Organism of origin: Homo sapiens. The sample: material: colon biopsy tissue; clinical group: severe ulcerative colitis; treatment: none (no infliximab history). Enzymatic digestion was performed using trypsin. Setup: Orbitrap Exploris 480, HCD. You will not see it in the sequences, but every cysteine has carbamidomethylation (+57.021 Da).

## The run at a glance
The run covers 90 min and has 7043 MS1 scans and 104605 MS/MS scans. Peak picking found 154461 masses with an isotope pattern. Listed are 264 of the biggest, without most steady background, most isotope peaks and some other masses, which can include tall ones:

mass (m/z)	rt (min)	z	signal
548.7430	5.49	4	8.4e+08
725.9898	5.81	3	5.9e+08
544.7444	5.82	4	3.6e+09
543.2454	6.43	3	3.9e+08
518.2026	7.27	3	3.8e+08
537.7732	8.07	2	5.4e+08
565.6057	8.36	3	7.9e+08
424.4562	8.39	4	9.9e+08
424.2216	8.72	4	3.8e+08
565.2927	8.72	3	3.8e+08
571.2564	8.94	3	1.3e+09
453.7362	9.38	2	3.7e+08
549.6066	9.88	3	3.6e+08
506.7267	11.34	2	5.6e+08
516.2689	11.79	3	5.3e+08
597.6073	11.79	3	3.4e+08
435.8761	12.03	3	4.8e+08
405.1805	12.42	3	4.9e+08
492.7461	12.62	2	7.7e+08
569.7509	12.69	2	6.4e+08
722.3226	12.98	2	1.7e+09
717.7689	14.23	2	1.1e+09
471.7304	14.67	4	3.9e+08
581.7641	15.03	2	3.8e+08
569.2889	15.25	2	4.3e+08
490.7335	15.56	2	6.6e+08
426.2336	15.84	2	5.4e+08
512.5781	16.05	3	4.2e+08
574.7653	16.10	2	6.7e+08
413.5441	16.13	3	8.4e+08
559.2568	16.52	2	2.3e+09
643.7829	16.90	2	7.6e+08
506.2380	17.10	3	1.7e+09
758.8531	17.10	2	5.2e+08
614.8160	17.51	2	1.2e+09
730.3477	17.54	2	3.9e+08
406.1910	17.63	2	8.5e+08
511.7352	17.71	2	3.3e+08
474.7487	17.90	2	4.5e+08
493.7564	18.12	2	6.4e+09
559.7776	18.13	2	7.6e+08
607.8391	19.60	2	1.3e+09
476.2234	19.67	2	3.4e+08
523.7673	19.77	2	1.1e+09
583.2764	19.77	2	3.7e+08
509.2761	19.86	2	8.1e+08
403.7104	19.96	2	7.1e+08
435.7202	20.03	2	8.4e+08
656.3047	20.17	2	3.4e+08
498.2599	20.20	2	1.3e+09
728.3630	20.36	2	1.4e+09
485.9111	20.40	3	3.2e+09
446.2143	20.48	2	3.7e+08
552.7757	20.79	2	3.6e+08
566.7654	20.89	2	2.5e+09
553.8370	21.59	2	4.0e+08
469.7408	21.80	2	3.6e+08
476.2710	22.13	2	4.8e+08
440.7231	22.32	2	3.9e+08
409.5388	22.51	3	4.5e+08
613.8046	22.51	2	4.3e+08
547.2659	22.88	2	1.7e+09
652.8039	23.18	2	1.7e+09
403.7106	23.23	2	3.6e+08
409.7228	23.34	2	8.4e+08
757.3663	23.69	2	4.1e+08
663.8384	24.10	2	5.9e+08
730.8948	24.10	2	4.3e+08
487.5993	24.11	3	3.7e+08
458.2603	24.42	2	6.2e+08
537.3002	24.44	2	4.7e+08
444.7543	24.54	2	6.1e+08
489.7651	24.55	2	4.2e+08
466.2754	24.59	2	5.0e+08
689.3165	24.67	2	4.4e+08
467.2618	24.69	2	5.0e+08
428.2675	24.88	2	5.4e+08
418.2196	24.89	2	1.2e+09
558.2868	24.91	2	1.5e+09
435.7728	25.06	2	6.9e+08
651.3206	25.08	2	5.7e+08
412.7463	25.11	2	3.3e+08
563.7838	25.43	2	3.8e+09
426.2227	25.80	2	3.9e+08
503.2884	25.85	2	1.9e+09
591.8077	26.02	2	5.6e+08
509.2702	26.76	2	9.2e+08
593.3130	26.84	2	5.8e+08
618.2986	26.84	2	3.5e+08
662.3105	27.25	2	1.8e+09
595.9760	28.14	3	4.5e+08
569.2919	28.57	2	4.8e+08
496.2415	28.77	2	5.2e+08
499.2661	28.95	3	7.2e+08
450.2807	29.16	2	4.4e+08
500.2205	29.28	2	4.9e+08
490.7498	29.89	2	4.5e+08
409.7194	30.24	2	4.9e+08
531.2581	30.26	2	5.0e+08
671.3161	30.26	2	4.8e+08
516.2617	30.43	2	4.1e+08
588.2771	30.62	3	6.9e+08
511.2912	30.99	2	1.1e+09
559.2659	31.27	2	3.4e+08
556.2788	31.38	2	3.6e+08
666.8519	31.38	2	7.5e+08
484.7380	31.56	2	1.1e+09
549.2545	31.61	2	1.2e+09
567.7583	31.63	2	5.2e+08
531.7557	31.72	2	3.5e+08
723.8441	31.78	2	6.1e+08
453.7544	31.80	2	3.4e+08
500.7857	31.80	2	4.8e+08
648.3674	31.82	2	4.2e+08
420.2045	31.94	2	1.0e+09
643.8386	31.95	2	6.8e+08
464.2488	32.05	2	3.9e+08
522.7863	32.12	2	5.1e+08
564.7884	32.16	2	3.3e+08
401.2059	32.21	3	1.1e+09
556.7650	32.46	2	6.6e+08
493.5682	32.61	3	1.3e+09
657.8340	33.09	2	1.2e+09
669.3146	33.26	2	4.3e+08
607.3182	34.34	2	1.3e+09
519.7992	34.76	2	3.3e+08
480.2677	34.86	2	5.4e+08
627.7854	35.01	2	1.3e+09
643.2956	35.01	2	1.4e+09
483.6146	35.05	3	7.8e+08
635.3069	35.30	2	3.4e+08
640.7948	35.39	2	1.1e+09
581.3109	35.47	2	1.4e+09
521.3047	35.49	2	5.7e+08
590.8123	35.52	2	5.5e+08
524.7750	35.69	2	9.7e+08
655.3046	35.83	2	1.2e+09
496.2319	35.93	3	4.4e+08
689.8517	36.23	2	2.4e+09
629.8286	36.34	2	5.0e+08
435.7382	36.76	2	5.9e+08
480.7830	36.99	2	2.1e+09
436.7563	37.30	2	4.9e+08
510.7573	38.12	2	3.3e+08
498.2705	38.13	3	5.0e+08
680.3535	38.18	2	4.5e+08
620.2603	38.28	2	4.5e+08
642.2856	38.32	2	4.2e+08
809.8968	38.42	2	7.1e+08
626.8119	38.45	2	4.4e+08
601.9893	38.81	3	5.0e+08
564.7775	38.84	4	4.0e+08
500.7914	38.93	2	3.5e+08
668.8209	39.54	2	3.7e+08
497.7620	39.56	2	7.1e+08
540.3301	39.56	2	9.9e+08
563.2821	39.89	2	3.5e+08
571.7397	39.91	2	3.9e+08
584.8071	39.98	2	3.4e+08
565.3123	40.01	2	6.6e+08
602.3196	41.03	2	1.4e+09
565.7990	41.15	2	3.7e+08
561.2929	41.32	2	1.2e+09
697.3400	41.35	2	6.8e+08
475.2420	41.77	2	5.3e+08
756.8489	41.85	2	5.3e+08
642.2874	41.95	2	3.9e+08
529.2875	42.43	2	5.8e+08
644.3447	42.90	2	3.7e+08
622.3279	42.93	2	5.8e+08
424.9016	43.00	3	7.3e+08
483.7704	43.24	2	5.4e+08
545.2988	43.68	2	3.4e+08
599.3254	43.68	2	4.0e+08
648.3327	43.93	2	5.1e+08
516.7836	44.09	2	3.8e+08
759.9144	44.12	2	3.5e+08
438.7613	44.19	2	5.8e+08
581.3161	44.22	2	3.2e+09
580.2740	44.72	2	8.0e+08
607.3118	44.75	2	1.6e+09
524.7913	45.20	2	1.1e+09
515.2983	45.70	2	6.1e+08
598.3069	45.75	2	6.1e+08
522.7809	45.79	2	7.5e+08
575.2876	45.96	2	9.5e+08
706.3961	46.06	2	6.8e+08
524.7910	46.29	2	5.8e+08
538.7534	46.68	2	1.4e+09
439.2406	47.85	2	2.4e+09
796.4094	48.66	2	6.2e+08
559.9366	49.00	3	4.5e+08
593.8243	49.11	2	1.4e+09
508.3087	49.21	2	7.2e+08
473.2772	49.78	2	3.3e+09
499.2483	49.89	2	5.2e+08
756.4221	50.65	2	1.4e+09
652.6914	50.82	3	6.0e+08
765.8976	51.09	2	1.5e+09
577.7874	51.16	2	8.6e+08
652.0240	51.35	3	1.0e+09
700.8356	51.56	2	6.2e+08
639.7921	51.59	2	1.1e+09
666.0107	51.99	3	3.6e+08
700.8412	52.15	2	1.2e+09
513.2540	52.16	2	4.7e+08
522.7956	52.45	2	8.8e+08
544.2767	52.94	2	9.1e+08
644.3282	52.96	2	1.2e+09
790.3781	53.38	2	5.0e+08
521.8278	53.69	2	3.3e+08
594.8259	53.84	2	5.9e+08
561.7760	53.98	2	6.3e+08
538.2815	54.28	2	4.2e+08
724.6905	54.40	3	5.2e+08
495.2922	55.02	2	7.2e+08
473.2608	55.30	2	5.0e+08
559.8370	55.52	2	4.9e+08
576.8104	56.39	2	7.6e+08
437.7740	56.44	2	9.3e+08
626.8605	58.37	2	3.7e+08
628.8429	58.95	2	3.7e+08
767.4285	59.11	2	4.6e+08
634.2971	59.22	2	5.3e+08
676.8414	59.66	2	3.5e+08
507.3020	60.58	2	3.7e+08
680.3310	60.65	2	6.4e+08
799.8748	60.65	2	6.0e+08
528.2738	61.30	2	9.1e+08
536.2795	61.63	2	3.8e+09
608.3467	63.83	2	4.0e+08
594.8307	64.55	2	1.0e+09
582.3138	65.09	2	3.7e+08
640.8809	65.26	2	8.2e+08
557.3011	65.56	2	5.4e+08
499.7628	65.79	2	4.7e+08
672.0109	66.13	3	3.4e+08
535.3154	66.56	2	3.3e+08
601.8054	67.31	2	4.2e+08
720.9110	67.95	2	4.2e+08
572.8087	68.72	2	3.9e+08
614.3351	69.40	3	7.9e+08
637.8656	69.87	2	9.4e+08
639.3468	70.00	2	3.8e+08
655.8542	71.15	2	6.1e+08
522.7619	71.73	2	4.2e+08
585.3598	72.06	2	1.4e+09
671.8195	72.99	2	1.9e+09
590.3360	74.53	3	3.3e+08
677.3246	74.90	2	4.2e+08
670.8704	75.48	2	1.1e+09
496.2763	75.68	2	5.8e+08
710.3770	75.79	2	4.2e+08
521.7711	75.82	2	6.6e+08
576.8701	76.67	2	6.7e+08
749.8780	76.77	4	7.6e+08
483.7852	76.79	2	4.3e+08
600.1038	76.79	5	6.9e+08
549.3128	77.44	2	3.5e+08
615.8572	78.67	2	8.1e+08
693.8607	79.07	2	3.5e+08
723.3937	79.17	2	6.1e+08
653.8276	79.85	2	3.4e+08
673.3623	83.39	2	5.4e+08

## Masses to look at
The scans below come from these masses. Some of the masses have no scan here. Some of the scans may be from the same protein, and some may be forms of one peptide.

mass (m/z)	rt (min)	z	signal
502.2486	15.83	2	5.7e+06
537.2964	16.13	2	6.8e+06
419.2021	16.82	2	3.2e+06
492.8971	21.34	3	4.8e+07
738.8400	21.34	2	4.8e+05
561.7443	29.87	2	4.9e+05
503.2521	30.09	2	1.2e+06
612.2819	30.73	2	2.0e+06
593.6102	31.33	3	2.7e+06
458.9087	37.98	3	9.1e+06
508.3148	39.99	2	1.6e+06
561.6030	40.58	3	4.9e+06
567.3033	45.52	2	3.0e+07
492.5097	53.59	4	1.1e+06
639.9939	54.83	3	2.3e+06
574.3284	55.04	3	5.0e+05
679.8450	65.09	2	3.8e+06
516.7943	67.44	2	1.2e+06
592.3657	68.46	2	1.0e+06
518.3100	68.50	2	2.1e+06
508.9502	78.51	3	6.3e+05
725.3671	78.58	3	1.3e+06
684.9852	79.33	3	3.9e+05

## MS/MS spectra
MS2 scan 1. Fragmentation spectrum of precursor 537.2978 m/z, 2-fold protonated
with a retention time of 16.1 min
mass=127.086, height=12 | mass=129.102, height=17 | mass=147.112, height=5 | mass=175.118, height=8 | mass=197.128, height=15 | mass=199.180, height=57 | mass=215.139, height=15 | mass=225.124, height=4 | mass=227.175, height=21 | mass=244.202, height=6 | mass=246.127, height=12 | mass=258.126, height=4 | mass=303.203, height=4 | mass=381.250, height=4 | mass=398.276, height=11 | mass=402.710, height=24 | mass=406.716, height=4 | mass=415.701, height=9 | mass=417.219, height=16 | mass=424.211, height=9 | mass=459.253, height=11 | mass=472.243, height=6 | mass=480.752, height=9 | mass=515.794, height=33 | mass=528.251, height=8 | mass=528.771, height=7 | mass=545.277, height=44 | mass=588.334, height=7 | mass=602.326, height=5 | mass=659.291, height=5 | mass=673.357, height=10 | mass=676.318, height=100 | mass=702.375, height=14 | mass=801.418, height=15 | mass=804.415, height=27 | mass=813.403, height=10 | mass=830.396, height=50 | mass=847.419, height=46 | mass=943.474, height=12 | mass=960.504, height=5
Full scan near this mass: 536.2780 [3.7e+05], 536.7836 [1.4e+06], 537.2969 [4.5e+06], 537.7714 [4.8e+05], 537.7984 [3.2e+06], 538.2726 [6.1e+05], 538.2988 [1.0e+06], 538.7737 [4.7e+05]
Possible peptides: {"LLK(carb)MQNQR": "90%"}
Interpreted peaks:
* 175.118 = y1
* 199.180 = a2
* 227.175 = b2
* 381.250 = b3-NH3
* 398.276 = b3
* 415.701 = y6-NH3^2
* 417.219 = y3
* 424.211 = y6^2
* 472.243 = y7-NH3^2
* 480.752 = y7^2
* 528.251 = y4-NH3
* 545.277 = y4
* 659.291 = y5-NH3
* 676.318 = y5
* 830.396 = y6-NH3
* 847.419 = y6
* 943.474 = y7-NH3
* 960.504 = y7

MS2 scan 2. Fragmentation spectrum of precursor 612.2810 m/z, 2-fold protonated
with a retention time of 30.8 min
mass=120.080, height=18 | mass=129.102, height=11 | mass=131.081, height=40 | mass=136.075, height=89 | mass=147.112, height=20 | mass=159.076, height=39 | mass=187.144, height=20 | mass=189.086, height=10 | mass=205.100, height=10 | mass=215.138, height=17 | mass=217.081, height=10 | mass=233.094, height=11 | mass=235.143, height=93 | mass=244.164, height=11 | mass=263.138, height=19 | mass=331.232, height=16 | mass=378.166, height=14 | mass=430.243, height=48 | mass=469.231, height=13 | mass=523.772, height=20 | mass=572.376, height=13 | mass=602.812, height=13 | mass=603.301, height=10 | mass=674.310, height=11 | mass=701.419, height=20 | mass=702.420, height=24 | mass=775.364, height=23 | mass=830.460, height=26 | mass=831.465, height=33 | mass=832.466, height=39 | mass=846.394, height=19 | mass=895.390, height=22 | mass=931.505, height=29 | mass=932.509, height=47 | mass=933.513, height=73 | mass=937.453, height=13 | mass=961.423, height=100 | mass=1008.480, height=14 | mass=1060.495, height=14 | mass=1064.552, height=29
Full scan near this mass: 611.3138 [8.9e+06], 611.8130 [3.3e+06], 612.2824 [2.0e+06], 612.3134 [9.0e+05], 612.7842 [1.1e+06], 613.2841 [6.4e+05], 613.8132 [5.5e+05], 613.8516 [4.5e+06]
Possible peptides: {"YVDATEDPWK": "99%"}
Interpreted peaks:
* 129.102 = y1-H2O
* 136.075 = imm(Y)
* 147.112 = y1
* 235.143 = a2
* 263.138 = b2
* 378.166 = b3
* 430.243 = y3
* 674.310 = y5
* 775.364 = y6
* 846.394 = y7
* 961.423 = y8
* 1060.495 = y9

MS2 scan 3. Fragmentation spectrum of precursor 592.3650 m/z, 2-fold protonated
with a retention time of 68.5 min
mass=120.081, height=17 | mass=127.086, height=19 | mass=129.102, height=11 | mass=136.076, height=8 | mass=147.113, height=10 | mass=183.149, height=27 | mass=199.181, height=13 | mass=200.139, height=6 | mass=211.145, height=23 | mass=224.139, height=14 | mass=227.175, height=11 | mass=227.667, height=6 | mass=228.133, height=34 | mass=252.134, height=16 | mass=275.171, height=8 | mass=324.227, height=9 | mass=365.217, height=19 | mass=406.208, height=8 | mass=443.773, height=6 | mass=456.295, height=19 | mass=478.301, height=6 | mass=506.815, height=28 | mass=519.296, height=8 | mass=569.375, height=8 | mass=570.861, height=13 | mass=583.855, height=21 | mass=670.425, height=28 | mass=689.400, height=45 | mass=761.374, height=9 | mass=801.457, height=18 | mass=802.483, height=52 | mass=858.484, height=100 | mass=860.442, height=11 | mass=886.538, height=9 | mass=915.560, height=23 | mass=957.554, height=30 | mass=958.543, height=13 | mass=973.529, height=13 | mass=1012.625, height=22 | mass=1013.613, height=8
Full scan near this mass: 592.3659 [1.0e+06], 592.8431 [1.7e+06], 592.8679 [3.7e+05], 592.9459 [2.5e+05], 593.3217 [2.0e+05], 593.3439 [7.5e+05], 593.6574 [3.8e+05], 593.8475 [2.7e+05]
Possible peptides: {"K(carb)PIIGILMQK": "85%"}
Interpreted peaks:
* 129.102 = y1-H2O
* 147.113 = y1
* 252.134 = b2-NH3
* 275.171 = y2
* 324.227 = internal-PII
* 365.217 = b3-NH3
* 406.208 = y3
* 478.301 = b4-NH3
* 506.815 = y9^2
* 519.296 = y4
* 583.855 = prec-NH3^2
* 689.400 = y6
* 802.483 = y7
* 915.560 = y8
* 1012.625 = y9

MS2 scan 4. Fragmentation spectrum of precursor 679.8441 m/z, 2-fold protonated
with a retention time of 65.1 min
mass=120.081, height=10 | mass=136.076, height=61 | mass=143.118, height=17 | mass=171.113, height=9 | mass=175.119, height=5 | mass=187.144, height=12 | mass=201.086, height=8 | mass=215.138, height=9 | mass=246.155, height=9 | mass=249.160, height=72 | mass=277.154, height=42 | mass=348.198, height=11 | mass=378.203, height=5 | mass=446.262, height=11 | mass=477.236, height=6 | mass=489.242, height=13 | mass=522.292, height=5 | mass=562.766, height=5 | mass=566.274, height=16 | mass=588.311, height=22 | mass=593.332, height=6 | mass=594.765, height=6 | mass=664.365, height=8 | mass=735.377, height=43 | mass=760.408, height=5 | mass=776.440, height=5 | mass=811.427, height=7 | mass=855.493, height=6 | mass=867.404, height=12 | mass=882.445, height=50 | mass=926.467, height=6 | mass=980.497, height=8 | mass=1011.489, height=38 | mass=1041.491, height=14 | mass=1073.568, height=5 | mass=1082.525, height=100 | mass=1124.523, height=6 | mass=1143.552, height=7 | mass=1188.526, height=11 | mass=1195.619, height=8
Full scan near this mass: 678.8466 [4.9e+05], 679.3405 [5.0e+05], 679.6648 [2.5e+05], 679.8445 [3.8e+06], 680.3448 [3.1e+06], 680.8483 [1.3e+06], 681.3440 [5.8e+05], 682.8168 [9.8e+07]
Possible peptides: {"YLAEFFVNEAR": "90%"}
Interpreted peaks:
* 120.081 = imm(F)
* 136.076 = imm(Y)
* 175.119 = y1
* 201.086 = internal-AE
* 246.155 = y2
* 249.160 = a2
* 277.154 = b2
* 477.236 = b4
* 489.242 = y4
* 588.311 = y5
* 735.377 = y6
* 882.445 = y7
* 1011.489 = y8
* 1082.525 = y9
* 1195.619 = y10

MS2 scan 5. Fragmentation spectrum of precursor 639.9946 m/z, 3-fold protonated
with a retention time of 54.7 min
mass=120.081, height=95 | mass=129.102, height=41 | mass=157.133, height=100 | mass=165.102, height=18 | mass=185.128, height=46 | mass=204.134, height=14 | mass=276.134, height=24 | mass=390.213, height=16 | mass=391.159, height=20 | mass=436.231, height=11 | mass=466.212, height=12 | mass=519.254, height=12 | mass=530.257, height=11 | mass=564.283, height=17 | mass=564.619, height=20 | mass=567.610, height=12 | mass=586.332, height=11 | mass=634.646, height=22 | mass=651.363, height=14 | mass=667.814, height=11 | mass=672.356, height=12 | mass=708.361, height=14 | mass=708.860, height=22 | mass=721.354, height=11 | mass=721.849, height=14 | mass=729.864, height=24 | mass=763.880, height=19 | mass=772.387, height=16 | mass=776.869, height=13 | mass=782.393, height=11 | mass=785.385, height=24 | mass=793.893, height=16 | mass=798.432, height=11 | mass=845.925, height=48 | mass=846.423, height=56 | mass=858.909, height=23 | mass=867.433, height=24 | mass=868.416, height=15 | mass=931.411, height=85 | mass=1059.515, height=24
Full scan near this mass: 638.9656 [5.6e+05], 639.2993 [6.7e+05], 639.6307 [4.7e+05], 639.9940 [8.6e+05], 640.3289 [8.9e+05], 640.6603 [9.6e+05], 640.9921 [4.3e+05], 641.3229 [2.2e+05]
Possible peptides: {"ALFQDIK(carb)KPAEDEWGK": "85%"}
Interpreted peaks:
* 120.081 = imm(F)
* 129.102 = y1-H2O
* 157.133 = a2
* 185.128 = b2
* 204.134 = y2
* 276.134 = internal-FQ
* 390.213 = y3
* 391.159 = internal-FQD
* 466.212 = y8^2
* 519.254 = y4
* 530.257 = y9^2
* 672.356 = y11^2
* 721.354 = y12-NH3^2
* 721.849 = y12-NH3^2 isotope
* 729.864 = y12^2
* 785.385 = y13-NH3^2
* 793.893 = y13^2
* 858.909 = y14-NH3^2
* 867.433 = y14^2
* 931.411 = y8
* 1059.515 = y9

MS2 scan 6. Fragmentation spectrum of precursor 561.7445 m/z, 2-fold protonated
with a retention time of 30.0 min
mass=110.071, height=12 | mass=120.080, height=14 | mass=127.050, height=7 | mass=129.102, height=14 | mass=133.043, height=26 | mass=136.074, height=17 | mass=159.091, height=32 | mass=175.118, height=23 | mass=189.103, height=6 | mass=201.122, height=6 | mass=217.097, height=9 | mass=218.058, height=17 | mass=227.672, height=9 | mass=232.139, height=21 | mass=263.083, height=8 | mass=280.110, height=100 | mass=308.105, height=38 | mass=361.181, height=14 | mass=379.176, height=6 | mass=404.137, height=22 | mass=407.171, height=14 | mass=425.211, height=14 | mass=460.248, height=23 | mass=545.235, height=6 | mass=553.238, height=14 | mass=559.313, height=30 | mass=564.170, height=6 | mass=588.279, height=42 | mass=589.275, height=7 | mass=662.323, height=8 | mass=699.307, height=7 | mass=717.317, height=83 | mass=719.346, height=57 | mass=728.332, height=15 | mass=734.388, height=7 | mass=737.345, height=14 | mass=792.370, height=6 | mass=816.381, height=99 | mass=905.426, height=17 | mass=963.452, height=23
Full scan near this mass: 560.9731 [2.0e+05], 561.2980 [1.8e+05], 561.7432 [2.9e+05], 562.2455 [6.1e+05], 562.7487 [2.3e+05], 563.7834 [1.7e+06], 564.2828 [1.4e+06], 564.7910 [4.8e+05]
Possible peptides: {"CGWCVVEGR": "99%"}
Interpreted peaks:
* 133.043 = a1
* 159.091 = imm(W)
* 175.118 = y1
* 218.058 = b2
* 232.139 = y2
* 361.181 = y3
* 404.137 = b3
* 460.248 = y4
* 559.313 = y5
* 564.170 = b4
* 719.346 = y6
* 905.426 = y7

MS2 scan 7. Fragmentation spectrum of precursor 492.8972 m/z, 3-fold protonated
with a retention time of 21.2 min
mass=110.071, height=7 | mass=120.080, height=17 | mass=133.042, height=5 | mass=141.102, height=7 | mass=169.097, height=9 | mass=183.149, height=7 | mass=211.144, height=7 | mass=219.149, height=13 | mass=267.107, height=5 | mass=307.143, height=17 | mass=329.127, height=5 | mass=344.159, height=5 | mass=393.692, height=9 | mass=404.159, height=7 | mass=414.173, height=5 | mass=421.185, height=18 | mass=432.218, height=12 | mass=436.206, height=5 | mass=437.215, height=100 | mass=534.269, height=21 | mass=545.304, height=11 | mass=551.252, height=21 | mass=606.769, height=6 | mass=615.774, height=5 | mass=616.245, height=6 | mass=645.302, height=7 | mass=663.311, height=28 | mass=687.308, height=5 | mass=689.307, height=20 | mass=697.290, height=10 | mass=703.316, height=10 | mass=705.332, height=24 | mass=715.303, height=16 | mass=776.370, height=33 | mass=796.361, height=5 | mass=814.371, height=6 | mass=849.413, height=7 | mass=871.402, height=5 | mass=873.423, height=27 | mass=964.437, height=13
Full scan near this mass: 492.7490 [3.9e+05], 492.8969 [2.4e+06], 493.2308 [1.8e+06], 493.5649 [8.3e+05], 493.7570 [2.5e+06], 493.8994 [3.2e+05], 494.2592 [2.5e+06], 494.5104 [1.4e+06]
Possible peptides: {"VFEHDSVELNCK": "99%"}
Interpreted peaks:
* 110.071 = imm(H)
* 120.080 = imm(F)
* 133.042 = imm(C(cam))
* 219.149 = a2
* 267.107 = internal-EH
* 307.143 = y2
* 404.159 = y3-NH3
* 414.173 = internal-FEH
* 421.185 = y3
* 534.269 = y4
* 551.252 = y9^2
* 606.769 = y10-H2O^2
* 615.774 = y10^2
* 645.302 = y5-H2O
* 663.311 = y5
* 687.308 = a6
* 689.307 = y11^2
* 697.290 = b6-H2O
* 715.303 = b6
* 796.361 = b7-H2O
* 814.371 = b7
* 849.413 = y7
* 964.437 = y8
Looks chimeric with: IPACIAGER, charge 2, m/z 493.76; its peaks: b2 211.144, y4 432.218, y5 545.304, y6 705.332, y7 776.370, y8 873.423

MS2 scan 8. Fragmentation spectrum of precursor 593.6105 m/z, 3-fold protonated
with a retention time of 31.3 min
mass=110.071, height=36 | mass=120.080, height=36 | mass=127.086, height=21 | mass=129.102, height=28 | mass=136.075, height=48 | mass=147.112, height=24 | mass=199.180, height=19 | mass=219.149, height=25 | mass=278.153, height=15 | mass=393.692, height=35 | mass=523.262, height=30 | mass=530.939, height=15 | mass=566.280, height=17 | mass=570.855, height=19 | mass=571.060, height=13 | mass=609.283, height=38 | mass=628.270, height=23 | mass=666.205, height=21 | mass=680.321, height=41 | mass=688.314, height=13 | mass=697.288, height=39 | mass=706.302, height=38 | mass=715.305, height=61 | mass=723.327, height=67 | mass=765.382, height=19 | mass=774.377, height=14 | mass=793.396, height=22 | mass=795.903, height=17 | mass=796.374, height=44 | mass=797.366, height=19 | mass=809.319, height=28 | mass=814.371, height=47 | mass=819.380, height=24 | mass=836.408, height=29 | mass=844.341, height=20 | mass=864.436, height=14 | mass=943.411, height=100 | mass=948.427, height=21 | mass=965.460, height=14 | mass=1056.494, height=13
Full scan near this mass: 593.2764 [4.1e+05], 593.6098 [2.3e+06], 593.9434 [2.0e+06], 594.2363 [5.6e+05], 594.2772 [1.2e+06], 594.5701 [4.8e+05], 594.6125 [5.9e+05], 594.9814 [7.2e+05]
Against scan 7, the neutral mass is about 302.14 Da heavier. Shared peaks include that scan's b6 and b7. Moved by the same mass: that scan's y2 to 609.283 (y4 here), y3 to 723.327 (y5 here), y4 to 836.408 (y6 here), y5 to 965.460 (y7 here).
Possible peptides: {"VFEHDSVELNCK(carb)MK": "90%"}
Interpreted peaks:
* 110.071 = imm(H)
* 120.080 = imm(F)
* 129.102 = y1-H2O
* 147.112 = y1
* 219.149 = a2
* 278.153 = y2
* 609.283 = y4
* 628.270 = b5
* 697.288 = b6-H2O
* 706.302 = y5-NH3
* 715.305 = b6
* 723.327 = y5
* 814.371 = b7
* 819.380 = y6-NH3
* 836.408 = y6
* 943.411 = b8
* 948.427 = y7-NH3
* 965.460 = y7
* 1056.494 = b9

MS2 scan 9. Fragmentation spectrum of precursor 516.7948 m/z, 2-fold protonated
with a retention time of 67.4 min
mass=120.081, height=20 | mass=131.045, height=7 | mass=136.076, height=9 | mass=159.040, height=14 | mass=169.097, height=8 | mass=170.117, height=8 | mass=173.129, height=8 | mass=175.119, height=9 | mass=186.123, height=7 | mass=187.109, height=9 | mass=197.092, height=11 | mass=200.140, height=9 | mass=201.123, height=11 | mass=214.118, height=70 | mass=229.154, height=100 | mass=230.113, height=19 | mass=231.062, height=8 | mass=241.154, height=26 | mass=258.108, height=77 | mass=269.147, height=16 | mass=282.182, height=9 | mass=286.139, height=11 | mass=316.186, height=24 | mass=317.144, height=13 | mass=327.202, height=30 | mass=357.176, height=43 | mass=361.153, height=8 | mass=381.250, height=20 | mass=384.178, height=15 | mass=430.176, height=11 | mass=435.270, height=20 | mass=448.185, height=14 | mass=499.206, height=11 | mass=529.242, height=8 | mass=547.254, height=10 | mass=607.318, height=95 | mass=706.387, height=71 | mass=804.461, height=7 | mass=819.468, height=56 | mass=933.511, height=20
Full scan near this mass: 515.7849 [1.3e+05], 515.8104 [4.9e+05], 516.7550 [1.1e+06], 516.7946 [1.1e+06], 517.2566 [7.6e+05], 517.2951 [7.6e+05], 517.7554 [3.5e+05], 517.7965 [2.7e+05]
Possible peptides: {"VNLVGDIFR": "99%"}
Interpreted peaks:
* 120.081 = imm(F)
* 175.119 = y1
* 186.123 = a2
* 197.092 = b2-NH3
* 214.118 = b2
* 286.139 = internal-GDI
* 327.202 = b3
* 435.270 = y3
* 607.318 = y5
* 706.387 = y6
* 819.468 = y7
* 933.511 = y8

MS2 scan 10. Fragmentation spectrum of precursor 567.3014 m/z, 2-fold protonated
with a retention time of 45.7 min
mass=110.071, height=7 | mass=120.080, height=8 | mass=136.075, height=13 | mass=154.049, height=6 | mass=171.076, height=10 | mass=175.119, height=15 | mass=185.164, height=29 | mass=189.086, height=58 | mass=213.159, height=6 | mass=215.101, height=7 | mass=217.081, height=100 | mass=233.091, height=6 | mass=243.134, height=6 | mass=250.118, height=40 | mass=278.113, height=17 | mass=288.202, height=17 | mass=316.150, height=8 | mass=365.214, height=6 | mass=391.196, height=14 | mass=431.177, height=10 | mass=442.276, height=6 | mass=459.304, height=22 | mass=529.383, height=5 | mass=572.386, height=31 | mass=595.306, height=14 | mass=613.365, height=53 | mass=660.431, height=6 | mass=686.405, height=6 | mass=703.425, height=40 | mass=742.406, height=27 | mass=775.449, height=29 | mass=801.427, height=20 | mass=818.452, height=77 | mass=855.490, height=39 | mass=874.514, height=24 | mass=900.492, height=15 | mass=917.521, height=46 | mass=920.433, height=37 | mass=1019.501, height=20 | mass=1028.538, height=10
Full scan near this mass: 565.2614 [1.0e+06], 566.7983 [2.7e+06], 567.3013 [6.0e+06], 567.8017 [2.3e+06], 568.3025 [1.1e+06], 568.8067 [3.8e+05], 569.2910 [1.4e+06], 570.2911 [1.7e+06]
Possible peptides: {"SEVDMLK(carb)IR": "90%"}
Interpreted peaks:
* 175.119 = y1
* 189.086 = a2
* 215.101 = internal-VD
* 217.081 = b2
* 288.202 = y2
* 316.150 = b3
* 431.177 = b4
* 442.276 = y3-NH3
* 459.304 = y3
* 572.386 = y4
* 686.405 = y5-NH3
* 703.425 = y5
* 801.427 = y6-NH3
* 818.452 = y6
* 900.492 = y7-NH3
* 917.521 = y7

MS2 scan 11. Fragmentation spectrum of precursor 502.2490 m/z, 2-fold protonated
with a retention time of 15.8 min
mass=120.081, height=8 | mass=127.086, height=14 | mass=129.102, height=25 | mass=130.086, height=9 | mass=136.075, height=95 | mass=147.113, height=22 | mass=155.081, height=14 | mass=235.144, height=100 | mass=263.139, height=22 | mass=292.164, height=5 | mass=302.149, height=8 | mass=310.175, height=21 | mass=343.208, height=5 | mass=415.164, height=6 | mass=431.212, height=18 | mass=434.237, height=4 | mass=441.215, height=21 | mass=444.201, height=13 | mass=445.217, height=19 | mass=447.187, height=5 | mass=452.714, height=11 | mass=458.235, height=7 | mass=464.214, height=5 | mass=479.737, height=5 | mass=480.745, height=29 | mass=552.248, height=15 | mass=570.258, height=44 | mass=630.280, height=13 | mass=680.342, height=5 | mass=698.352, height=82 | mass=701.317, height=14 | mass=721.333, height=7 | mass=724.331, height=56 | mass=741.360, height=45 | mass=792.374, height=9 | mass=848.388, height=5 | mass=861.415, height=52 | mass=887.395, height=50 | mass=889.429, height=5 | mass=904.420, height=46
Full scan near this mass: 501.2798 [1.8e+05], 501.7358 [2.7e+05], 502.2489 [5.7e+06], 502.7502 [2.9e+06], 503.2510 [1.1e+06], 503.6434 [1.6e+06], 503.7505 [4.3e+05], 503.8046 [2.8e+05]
Possible peptides: {"VYK(carb)EMYK": "90%"}
Interpreted peaks:
* 129.102 = y1-H2O
* 130.086 = y1-NH3
* 136.075 = imm(Y)
* 147.113 = y1
* 235.144 = a2
* 263.139 = b2
* 292.164 = y2-H2O
* 310.175 = y2
* 434.237 = b3
* 441.215 = y3
* 444.201 = y6-NH3^2
* 452.714 = y6^2
* 464.214 = internal-YK(carb)E
* 552.248 = y4-H2O
* 570.258 = y4
* 724.331 = y5-NH3
* 741.360 = y5
* 887.395 = y6-NH3
* 904.420 = y6

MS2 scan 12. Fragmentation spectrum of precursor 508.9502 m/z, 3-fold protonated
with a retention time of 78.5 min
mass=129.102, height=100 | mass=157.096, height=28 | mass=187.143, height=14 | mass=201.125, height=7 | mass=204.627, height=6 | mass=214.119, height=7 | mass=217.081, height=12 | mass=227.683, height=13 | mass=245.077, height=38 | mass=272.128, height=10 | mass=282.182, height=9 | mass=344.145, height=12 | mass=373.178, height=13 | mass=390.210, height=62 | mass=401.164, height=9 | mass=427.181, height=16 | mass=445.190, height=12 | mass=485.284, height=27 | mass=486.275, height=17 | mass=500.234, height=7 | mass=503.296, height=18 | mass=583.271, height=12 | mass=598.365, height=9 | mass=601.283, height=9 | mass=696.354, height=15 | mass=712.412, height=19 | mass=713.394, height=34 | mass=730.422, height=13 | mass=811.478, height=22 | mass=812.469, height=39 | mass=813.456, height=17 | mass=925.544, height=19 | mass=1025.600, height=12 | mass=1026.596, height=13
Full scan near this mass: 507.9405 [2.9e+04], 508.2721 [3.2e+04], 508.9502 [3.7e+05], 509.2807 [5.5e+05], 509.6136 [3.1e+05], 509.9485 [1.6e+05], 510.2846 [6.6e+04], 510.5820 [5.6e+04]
Possible peptides: none found

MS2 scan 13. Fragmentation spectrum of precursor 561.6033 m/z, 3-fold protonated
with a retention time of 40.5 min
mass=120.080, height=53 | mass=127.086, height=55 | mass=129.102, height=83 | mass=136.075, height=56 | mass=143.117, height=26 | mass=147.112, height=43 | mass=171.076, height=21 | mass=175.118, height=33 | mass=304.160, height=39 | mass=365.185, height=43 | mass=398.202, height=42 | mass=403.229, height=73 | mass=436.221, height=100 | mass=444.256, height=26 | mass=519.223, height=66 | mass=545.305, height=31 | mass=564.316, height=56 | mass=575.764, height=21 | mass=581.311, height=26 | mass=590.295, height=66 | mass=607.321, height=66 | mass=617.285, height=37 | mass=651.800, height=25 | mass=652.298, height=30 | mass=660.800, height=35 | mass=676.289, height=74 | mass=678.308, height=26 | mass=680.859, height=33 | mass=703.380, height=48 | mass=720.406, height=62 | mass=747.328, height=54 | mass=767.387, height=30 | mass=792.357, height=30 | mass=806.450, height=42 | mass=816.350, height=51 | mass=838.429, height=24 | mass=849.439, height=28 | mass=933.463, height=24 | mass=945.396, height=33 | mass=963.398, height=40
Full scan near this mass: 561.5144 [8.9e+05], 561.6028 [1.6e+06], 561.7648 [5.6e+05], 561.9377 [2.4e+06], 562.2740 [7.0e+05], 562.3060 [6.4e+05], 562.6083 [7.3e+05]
Possible peptides: {"TPAQYDASELK(carb)ASMK": "85%"}
Interpreted peaks:
* 129.102 = y1-H2O
* 136.075 = imm(Y)
* 147.112 = y1
* 304.160 = y5^2
* 365.185 = y3
* 398.202 = b4
* 436.221 = y4
* 590.295 = y5-NH3
* 607.321 = y5
* 676.289 = b6
* 703.380 = y6-NH3
* 720.406 = y6
* 747.328 = b7
* 816.350 = b8-H2O
* 849.439 = y7
* 945.396 = b9-H2O
* 963.398 = b9

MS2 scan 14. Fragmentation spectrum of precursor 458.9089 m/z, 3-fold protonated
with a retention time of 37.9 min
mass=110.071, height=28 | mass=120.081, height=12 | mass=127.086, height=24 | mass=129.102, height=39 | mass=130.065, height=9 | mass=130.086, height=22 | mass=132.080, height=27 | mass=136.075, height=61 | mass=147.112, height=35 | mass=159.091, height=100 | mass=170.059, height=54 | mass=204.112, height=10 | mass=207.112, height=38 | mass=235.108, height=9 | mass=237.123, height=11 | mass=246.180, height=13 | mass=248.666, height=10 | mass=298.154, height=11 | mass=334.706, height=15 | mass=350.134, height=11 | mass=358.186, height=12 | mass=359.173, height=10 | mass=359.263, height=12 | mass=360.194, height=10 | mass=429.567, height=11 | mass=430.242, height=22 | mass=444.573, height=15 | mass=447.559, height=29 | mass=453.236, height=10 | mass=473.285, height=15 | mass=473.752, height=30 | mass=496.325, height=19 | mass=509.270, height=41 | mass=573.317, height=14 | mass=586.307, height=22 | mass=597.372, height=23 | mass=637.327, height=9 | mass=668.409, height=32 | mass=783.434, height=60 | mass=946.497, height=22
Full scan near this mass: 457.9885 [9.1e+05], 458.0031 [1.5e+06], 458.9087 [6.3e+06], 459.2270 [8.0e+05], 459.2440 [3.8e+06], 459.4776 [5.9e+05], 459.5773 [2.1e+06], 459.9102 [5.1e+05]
Possible peptides: {"WK(carb)AYDATHLVK": "85%", "(carb)-WKAYDATHLVK": "5%"}
The site of the modification is ambiguous.
Interpreted peaks under the best match:
* 110.071 = imm(H)
* 129.102 = y1-H2O
* 130.086 = y1-NH3
* 136.075 = imm(Y)
* 147.112 = y1
* 159.091 = imm(W)
* 207.112 = internal-AY-CO
* 235.108 = internal-AY
* 246.180 = y2
* 248.666 = y4^2
* 334.706 = y6^2
* 350.134 = internal-AYD
* 358.186 = b2
* 359.263 = y3
* 453.236 = prec-NH3^3
* 473.752 = y8^2
* 496.325 = y4
* 509.270 = y9^2
* 586.307 = y10-NH3^2
* 597.372 = y5
* 668.409 = y6
* 783.434 = y7
* 946.497 = y8

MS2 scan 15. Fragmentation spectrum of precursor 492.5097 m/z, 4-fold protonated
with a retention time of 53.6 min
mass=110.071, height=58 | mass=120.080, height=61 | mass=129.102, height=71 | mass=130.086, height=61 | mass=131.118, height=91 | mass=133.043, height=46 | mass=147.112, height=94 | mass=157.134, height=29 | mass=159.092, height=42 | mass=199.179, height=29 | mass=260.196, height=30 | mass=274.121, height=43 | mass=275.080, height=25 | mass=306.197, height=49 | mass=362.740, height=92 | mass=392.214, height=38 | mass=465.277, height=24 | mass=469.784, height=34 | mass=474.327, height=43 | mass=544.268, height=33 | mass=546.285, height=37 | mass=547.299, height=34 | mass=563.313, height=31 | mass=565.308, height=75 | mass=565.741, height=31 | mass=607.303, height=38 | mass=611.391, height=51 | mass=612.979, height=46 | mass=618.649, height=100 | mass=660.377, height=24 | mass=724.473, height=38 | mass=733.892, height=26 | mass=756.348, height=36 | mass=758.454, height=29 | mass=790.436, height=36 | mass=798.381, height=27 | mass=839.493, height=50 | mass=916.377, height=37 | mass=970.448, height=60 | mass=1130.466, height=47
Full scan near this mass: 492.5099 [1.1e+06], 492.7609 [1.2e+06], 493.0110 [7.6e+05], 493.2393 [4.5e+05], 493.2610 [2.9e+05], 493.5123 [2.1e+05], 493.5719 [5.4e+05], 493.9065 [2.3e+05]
Possible peptides: {"LCNLRPCDVDIHTLIK": "99%"}
Interpreted peaks:
* 110.071 = imm(H)
* 129.102 = y1-H2O
* 130.086 = y1-NH3
* 133.043 = imm(C(cam))
* 147.112 = y1
* 260.196 = y2
* 274.121 = b2
* 275.080 = internal-CN
* 306.197 = y5^2
* 362.740 = y6^2
* 469.784 = y8^2
* 474.327 = y4
* 544.268 = internal-CNLR
* 565.308 = y14^3
* 611.391 = y5
* 618.649 = y15^3
* 724.473 = y6
* 733.892 = y12^2
* 790.436 = y13^2
* 839.493 = y7

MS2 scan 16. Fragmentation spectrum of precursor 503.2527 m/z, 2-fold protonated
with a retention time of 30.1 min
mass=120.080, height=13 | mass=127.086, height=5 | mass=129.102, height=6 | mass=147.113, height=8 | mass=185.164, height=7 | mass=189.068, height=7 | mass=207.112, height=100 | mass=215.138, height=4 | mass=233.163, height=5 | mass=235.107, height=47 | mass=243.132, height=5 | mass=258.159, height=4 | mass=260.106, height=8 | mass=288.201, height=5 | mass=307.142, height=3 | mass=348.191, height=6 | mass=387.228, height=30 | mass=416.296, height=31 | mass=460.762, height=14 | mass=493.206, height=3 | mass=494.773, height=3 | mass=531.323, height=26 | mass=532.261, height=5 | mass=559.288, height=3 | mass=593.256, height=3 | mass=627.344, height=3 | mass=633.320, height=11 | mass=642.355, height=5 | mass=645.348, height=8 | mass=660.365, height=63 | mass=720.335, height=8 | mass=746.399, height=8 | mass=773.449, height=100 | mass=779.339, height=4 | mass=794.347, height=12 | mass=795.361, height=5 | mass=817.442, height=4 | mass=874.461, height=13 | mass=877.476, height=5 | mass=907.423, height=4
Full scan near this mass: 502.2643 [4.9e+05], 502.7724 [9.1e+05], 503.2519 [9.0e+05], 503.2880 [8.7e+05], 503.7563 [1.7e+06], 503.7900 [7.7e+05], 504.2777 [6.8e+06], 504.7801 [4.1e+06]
Possible peptides: {"MGALELESR": "70%"}
Interpreted peaks:
* 189.068 = b2
* 260.106 = b3
* 633.320 = y5
* 746.399 = y6
* 817.442 = y7
* 874.461 = y8

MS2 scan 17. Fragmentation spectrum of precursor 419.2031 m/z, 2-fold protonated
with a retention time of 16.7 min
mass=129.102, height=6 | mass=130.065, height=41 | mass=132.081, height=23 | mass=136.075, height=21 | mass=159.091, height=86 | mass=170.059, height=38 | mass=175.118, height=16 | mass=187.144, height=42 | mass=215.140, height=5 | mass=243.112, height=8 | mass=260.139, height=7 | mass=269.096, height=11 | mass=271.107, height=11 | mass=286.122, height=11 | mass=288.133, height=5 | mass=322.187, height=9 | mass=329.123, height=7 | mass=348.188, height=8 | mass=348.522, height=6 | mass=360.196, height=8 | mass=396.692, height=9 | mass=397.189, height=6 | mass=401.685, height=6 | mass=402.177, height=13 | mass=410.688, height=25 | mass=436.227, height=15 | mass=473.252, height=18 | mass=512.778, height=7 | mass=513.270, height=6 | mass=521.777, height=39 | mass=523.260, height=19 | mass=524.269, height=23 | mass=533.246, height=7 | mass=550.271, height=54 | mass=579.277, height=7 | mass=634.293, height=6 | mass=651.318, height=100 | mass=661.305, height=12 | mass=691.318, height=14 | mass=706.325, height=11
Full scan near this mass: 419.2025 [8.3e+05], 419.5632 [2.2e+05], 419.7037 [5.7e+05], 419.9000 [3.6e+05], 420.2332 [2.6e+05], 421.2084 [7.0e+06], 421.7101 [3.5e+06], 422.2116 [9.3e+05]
Possible peptides: {"WASGNFR": "90%"}
Interpreted peaks:
* 159.091 = imm(W)
* 175.118 = y1
* 322.187 = y2
* 402.177 = b4
* 410.688 = prec-NH3^2
* 436.227 = y3
* 634.293 = y6-NH3
* 651.318 = y6

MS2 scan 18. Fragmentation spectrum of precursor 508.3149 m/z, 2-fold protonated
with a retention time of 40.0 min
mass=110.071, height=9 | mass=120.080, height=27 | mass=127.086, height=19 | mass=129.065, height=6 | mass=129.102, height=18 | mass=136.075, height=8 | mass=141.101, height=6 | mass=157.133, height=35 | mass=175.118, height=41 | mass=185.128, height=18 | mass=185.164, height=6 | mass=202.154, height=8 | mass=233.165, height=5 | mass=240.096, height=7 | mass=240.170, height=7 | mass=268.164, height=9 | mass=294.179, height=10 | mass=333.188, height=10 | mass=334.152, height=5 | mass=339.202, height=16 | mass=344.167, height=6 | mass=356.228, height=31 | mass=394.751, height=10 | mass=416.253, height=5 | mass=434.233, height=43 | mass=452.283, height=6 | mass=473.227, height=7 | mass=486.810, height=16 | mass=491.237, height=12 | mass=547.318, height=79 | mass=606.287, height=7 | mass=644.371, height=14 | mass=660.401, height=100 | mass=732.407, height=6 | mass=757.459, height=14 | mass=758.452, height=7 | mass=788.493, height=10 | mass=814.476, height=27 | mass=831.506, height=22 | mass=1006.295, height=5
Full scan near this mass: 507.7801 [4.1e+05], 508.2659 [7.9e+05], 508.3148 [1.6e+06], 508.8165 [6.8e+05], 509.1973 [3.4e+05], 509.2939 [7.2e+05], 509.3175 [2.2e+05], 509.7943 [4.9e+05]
Possible peptides: {"ALK(carb)LLTTGR": "90%"}
Interpreted peaks:
* 157.133 = a2
* 175.118 = y1
* 185.128 = b2
* 333.188 = y3
* 339.202 = b3-NH3
* 356.228 = b3
* 416.253 = y7^2
* 434.233 = y4
* 452.283 = b4-NH3
* 547.318 = y5
* 660.401 = y6
* 814.476 = y7-NH3
* 831.506 = y7

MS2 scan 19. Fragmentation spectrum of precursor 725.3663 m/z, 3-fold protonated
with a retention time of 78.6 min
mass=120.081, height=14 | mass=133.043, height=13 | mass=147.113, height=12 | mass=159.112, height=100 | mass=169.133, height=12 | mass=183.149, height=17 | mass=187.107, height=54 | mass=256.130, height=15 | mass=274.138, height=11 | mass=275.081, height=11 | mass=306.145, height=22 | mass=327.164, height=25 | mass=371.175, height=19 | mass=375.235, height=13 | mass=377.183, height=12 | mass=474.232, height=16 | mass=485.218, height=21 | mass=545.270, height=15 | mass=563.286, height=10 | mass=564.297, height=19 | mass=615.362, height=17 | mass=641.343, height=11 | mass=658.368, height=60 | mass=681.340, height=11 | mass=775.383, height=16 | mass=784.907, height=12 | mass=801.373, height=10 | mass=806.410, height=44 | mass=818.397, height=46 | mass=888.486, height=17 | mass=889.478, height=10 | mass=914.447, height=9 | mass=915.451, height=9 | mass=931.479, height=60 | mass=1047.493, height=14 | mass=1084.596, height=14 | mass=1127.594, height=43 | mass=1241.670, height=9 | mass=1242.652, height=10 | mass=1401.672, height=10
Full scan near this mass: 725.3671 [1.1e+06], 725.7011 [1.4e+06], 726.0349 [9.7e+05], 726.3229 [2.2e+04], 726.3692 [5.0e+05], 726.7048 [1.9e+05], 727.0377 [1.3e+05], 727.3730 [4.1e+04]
Possible peptides: {"SVSAFAPICNPVLCPWGK(carb)K": "90%"}
Interpreted peaks:
* 120.081 = imm(F)
* 133.043 = imm(C(cam))
* 147.113 = y1
* 159.112 = a2
* 187.107 = b2
* 256.130 = b3-H2O
* 274.138 = b3
* 275.081 = internal-CN
* 306.145 = internal-SAF
* 327.164 = b4-H2O
* 371.175 = internal-PIC
* 375.235 = y3
* 377.183 = internal-SAFA
* 474.232 = b5-H2O
* 485.218 = internal-PICN
* 545.270 = b6-H2O
* 563.286 = b6
* 564.297 = y9^2
* 641.343 = y5-NH3
* 658.368 = y5
* 681.340 = internal-PICNPV
* 801.373 = y6-NH3
* 806.410 = y13^2
* 818.397 = y6
* 914.447 = y7-NH3
* 915.451 = y15^2
* 931.479 = y7
* 1047.493 = b10
* 1127.594 = y9
* 1401.672 = y11

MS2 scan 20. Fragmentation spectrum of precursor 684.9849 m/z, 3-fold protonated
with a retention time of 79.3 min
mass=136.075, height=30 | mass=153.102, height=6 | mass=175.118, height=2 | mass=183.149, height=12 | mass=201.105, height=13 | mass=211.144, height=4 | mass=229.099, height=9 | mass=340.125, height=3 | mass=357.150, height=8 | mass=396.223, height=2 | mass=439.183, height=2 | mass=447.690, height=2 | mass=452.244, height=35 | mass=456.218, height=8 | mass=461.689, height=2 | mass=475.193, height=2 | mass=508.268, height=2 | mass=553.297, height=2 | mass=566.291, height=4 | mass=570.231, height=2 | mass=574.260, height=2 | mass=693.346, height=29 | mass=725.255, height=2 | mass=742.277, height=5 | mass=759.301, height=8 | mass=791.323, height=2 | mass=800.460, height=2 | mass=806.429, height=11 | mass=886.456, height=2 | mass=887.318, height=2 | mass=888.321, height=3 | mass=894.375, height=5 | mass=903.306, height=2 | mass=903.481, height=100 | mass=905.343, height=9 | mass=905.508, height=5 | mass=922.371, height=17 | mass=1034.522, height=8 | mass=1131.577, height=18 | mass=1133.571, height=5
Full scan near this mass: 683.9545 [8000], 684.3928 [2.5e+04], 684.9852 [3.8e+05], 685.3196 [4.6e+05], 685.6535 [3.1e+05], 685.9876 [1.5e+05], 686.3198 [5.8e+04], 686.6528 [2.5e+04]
Possible peptides: {"NNQVMDGYPMPIGQFWR": "99%"}
Interpreted peaks:
* 136.075 = imm(Y)
* 175.118 = y1
* 183.149 = internal-PI-CO
* 201.105 = internal-PM-CO
* 211.144 = internal-PI
* 229.099 = internal-PM
* 340.125 = b3-NH3
* 357.150 = b3
* 396.223 = internal-PIGQ
* 452.244 = y7^2
* 456.218 = b4
* 508.268 = y3
* 566.291 = y9^2
* 570.231 = b5-NH3
* 693.346 = y5
* 742.277 = b7-NH3
* 759.301 = b7
* 806.429 = y6
* 886.456 = y7-NH3
* 894.375 = a8
* 903.481 = y7
* 905.343 = b8-NH3
* 922.371 = b8
* 1034.522 = y8
* 1131.577 = y9

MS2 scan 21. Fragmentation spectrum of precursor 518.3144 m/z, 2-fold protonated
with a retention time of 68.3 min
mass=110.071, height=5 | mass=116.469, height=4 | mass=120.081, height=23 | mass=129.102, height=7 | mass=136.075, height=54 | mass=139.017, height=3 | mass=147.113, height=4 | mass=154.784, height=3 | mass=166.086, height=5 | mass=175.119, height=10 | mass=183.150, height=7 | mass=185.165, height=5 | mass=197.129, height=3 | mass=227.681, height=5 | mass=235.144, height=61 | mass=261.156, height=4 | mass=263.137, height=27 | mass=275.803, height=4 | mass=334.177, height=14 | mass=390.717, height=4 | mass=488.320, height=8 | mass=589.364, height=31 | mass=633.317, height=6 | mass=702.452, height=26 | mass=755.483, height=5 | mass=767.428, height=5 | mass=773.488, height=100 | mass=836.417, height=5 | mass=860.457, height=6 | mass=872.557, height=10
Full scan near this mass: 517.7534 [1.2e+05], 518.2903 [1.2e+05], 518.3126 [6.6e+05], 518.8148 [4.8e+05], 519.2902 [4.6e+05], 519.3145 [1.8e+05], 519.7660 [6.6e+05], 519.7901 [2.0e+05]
Possible peptides: {"YVALTSLLR": "99%"}
Interpreted peaks:
* 136.075 = imm(Y)
* 175.119 = y1
* 235.144 = a2
* 263.137 = b2
* 334.177 = b3
* 488.320 = y4
* 589.364 = y5
* 702.452 = y6
* 755.483 = y7-H2O
* 773.488 = y7
* 872.557 = y8

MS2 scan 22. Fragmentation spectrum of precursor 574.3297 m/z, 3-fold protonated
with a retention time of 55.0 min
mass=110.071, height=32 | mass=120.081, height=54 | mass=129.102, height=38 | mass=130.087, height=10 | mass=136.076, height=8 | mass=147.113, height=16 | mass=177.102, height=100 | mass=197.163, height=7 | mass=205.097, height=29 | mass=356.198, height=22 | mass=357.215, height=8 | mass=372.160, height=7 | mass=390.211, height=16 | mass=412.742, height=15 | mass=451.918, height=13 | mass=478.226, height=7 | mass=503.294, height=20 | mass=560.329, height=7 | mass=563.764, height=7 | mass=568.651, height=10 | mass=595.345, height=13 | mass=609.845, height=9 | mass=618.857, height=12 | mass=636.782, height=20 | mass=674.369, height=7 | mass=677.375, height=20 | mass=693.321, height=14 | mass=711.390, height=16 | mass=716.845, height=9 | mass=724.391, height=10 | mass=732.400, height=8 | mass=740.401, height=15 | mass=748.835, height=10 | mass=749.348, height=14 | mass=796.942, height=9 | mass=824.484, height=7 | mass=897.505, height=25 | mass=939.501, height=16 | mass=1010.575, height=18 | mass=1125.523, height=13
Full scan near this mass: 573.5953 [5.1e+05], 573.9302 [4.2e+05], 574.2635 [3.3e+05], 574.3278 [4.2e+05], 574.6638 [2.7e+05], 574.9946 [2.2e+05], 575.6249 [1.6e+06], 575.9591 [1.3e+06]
Possible peptides: {"KLN(deam)QALLDLHALGSAR": "98%"}
Interpreted peaks:
* 110.071 = imm(H)
* 356.198 = y7^2
* 357.215 = b3
* 390.211 = y4
* 412.742 = y8^2
* 503.294 = y5
* 568.651 = prec-NH3^3
* 609.845 = b11^2
* 618.857 = y12^2
* 674.369 = y13-NH3^2
* 711.390 = y7
* 740.401 = y14^2
* 796.942 = y15^2
* 824.484 = y8
* 897.505 = b8
* 939.501 = y9

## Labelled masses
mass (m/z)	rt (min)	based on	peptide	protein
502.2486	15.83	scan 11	VYK(carb)EMYK	ANXA2 (or a close relative)
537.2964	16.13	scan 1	LLK(carb)MQNQR	FTL
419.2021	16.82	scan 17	WASGNFR	DIRAS3
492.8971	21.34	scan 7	VFEHDSVELNCK	ESD
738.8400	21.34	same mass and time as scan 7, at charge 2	VFEHDSVELNCK	ESD
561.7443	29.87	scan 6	CGWCVVEGR	PLXNB2
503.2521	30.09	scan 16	MGALELESR (uncertain)	QSOX1, if the peptide is right
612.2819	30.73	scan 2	YVDATEDPWK	ESD
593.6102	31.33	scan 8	VFEHDSVELNCK(carb)MK	ESD
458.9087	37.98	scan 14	WK(carb)AYDATHLVK (site uncertain)	ESD
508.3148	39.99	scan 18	ALK(carb)LLTTGR	VTA1
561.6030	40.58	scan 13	TPAQYDASELK(carb)ASMK	ANXA2 (or a close relative)
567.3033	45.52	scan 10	SEVDMLK(carb)IR	ANXA2 (or a close relative)
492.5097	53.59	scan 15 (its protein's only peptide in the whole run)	LCNLRPCDVDIHTLIK	CCN4 (rests on one peptide)
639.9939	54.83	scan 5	ALFQDIK(carb)KPAEDEWGK	FTL
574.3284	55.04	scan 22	KLN(deam)QALLDLHALGSAR	FTL
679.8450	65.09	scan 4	YLAEFFVNEAR	GGH
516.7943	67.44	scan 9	VNLVGDIFR	JAML
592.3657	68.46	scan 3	K(carb)PIIGILMQK	GGH
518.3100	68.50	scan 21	YVALTSLLR	AP1G2
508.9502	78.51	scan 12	unlabelled	-
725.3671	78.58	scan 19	SVSAFAPICNPVLCPWGK(carb)K	ESD
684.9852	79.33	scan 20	NNQVMDGYPMPIGQFWR	MMP14

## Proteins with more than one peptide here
- Scans 1, 5 and 22: 3 peptides of Ferritin light chain (FTL, P02792). These scans cover residues 66-73, 77-92 and 106-121 of its 175 residues.
- Scans 2, 7, 8, 14 and 19: 5 peptides of S-formylglutathione hydrolase (ESD, P10768). These scans cover residues 18-31, 106-115, 168-186 and 199-209 of its 282 residues.
- Scans 3 and 4: 2 peptides of Gamma-glutamyl hydrolase (GGH, Q92820). These scans cover residues 33-42 and 270-280 of its 318 residues.
- Scans 10, 11 and 13: 3 peptides of Annexin A2 (ANXA2, P07355). These scans cover residues 105-119, 146-152 and 296-304 of its 339 residues. Each could also come from a close relative.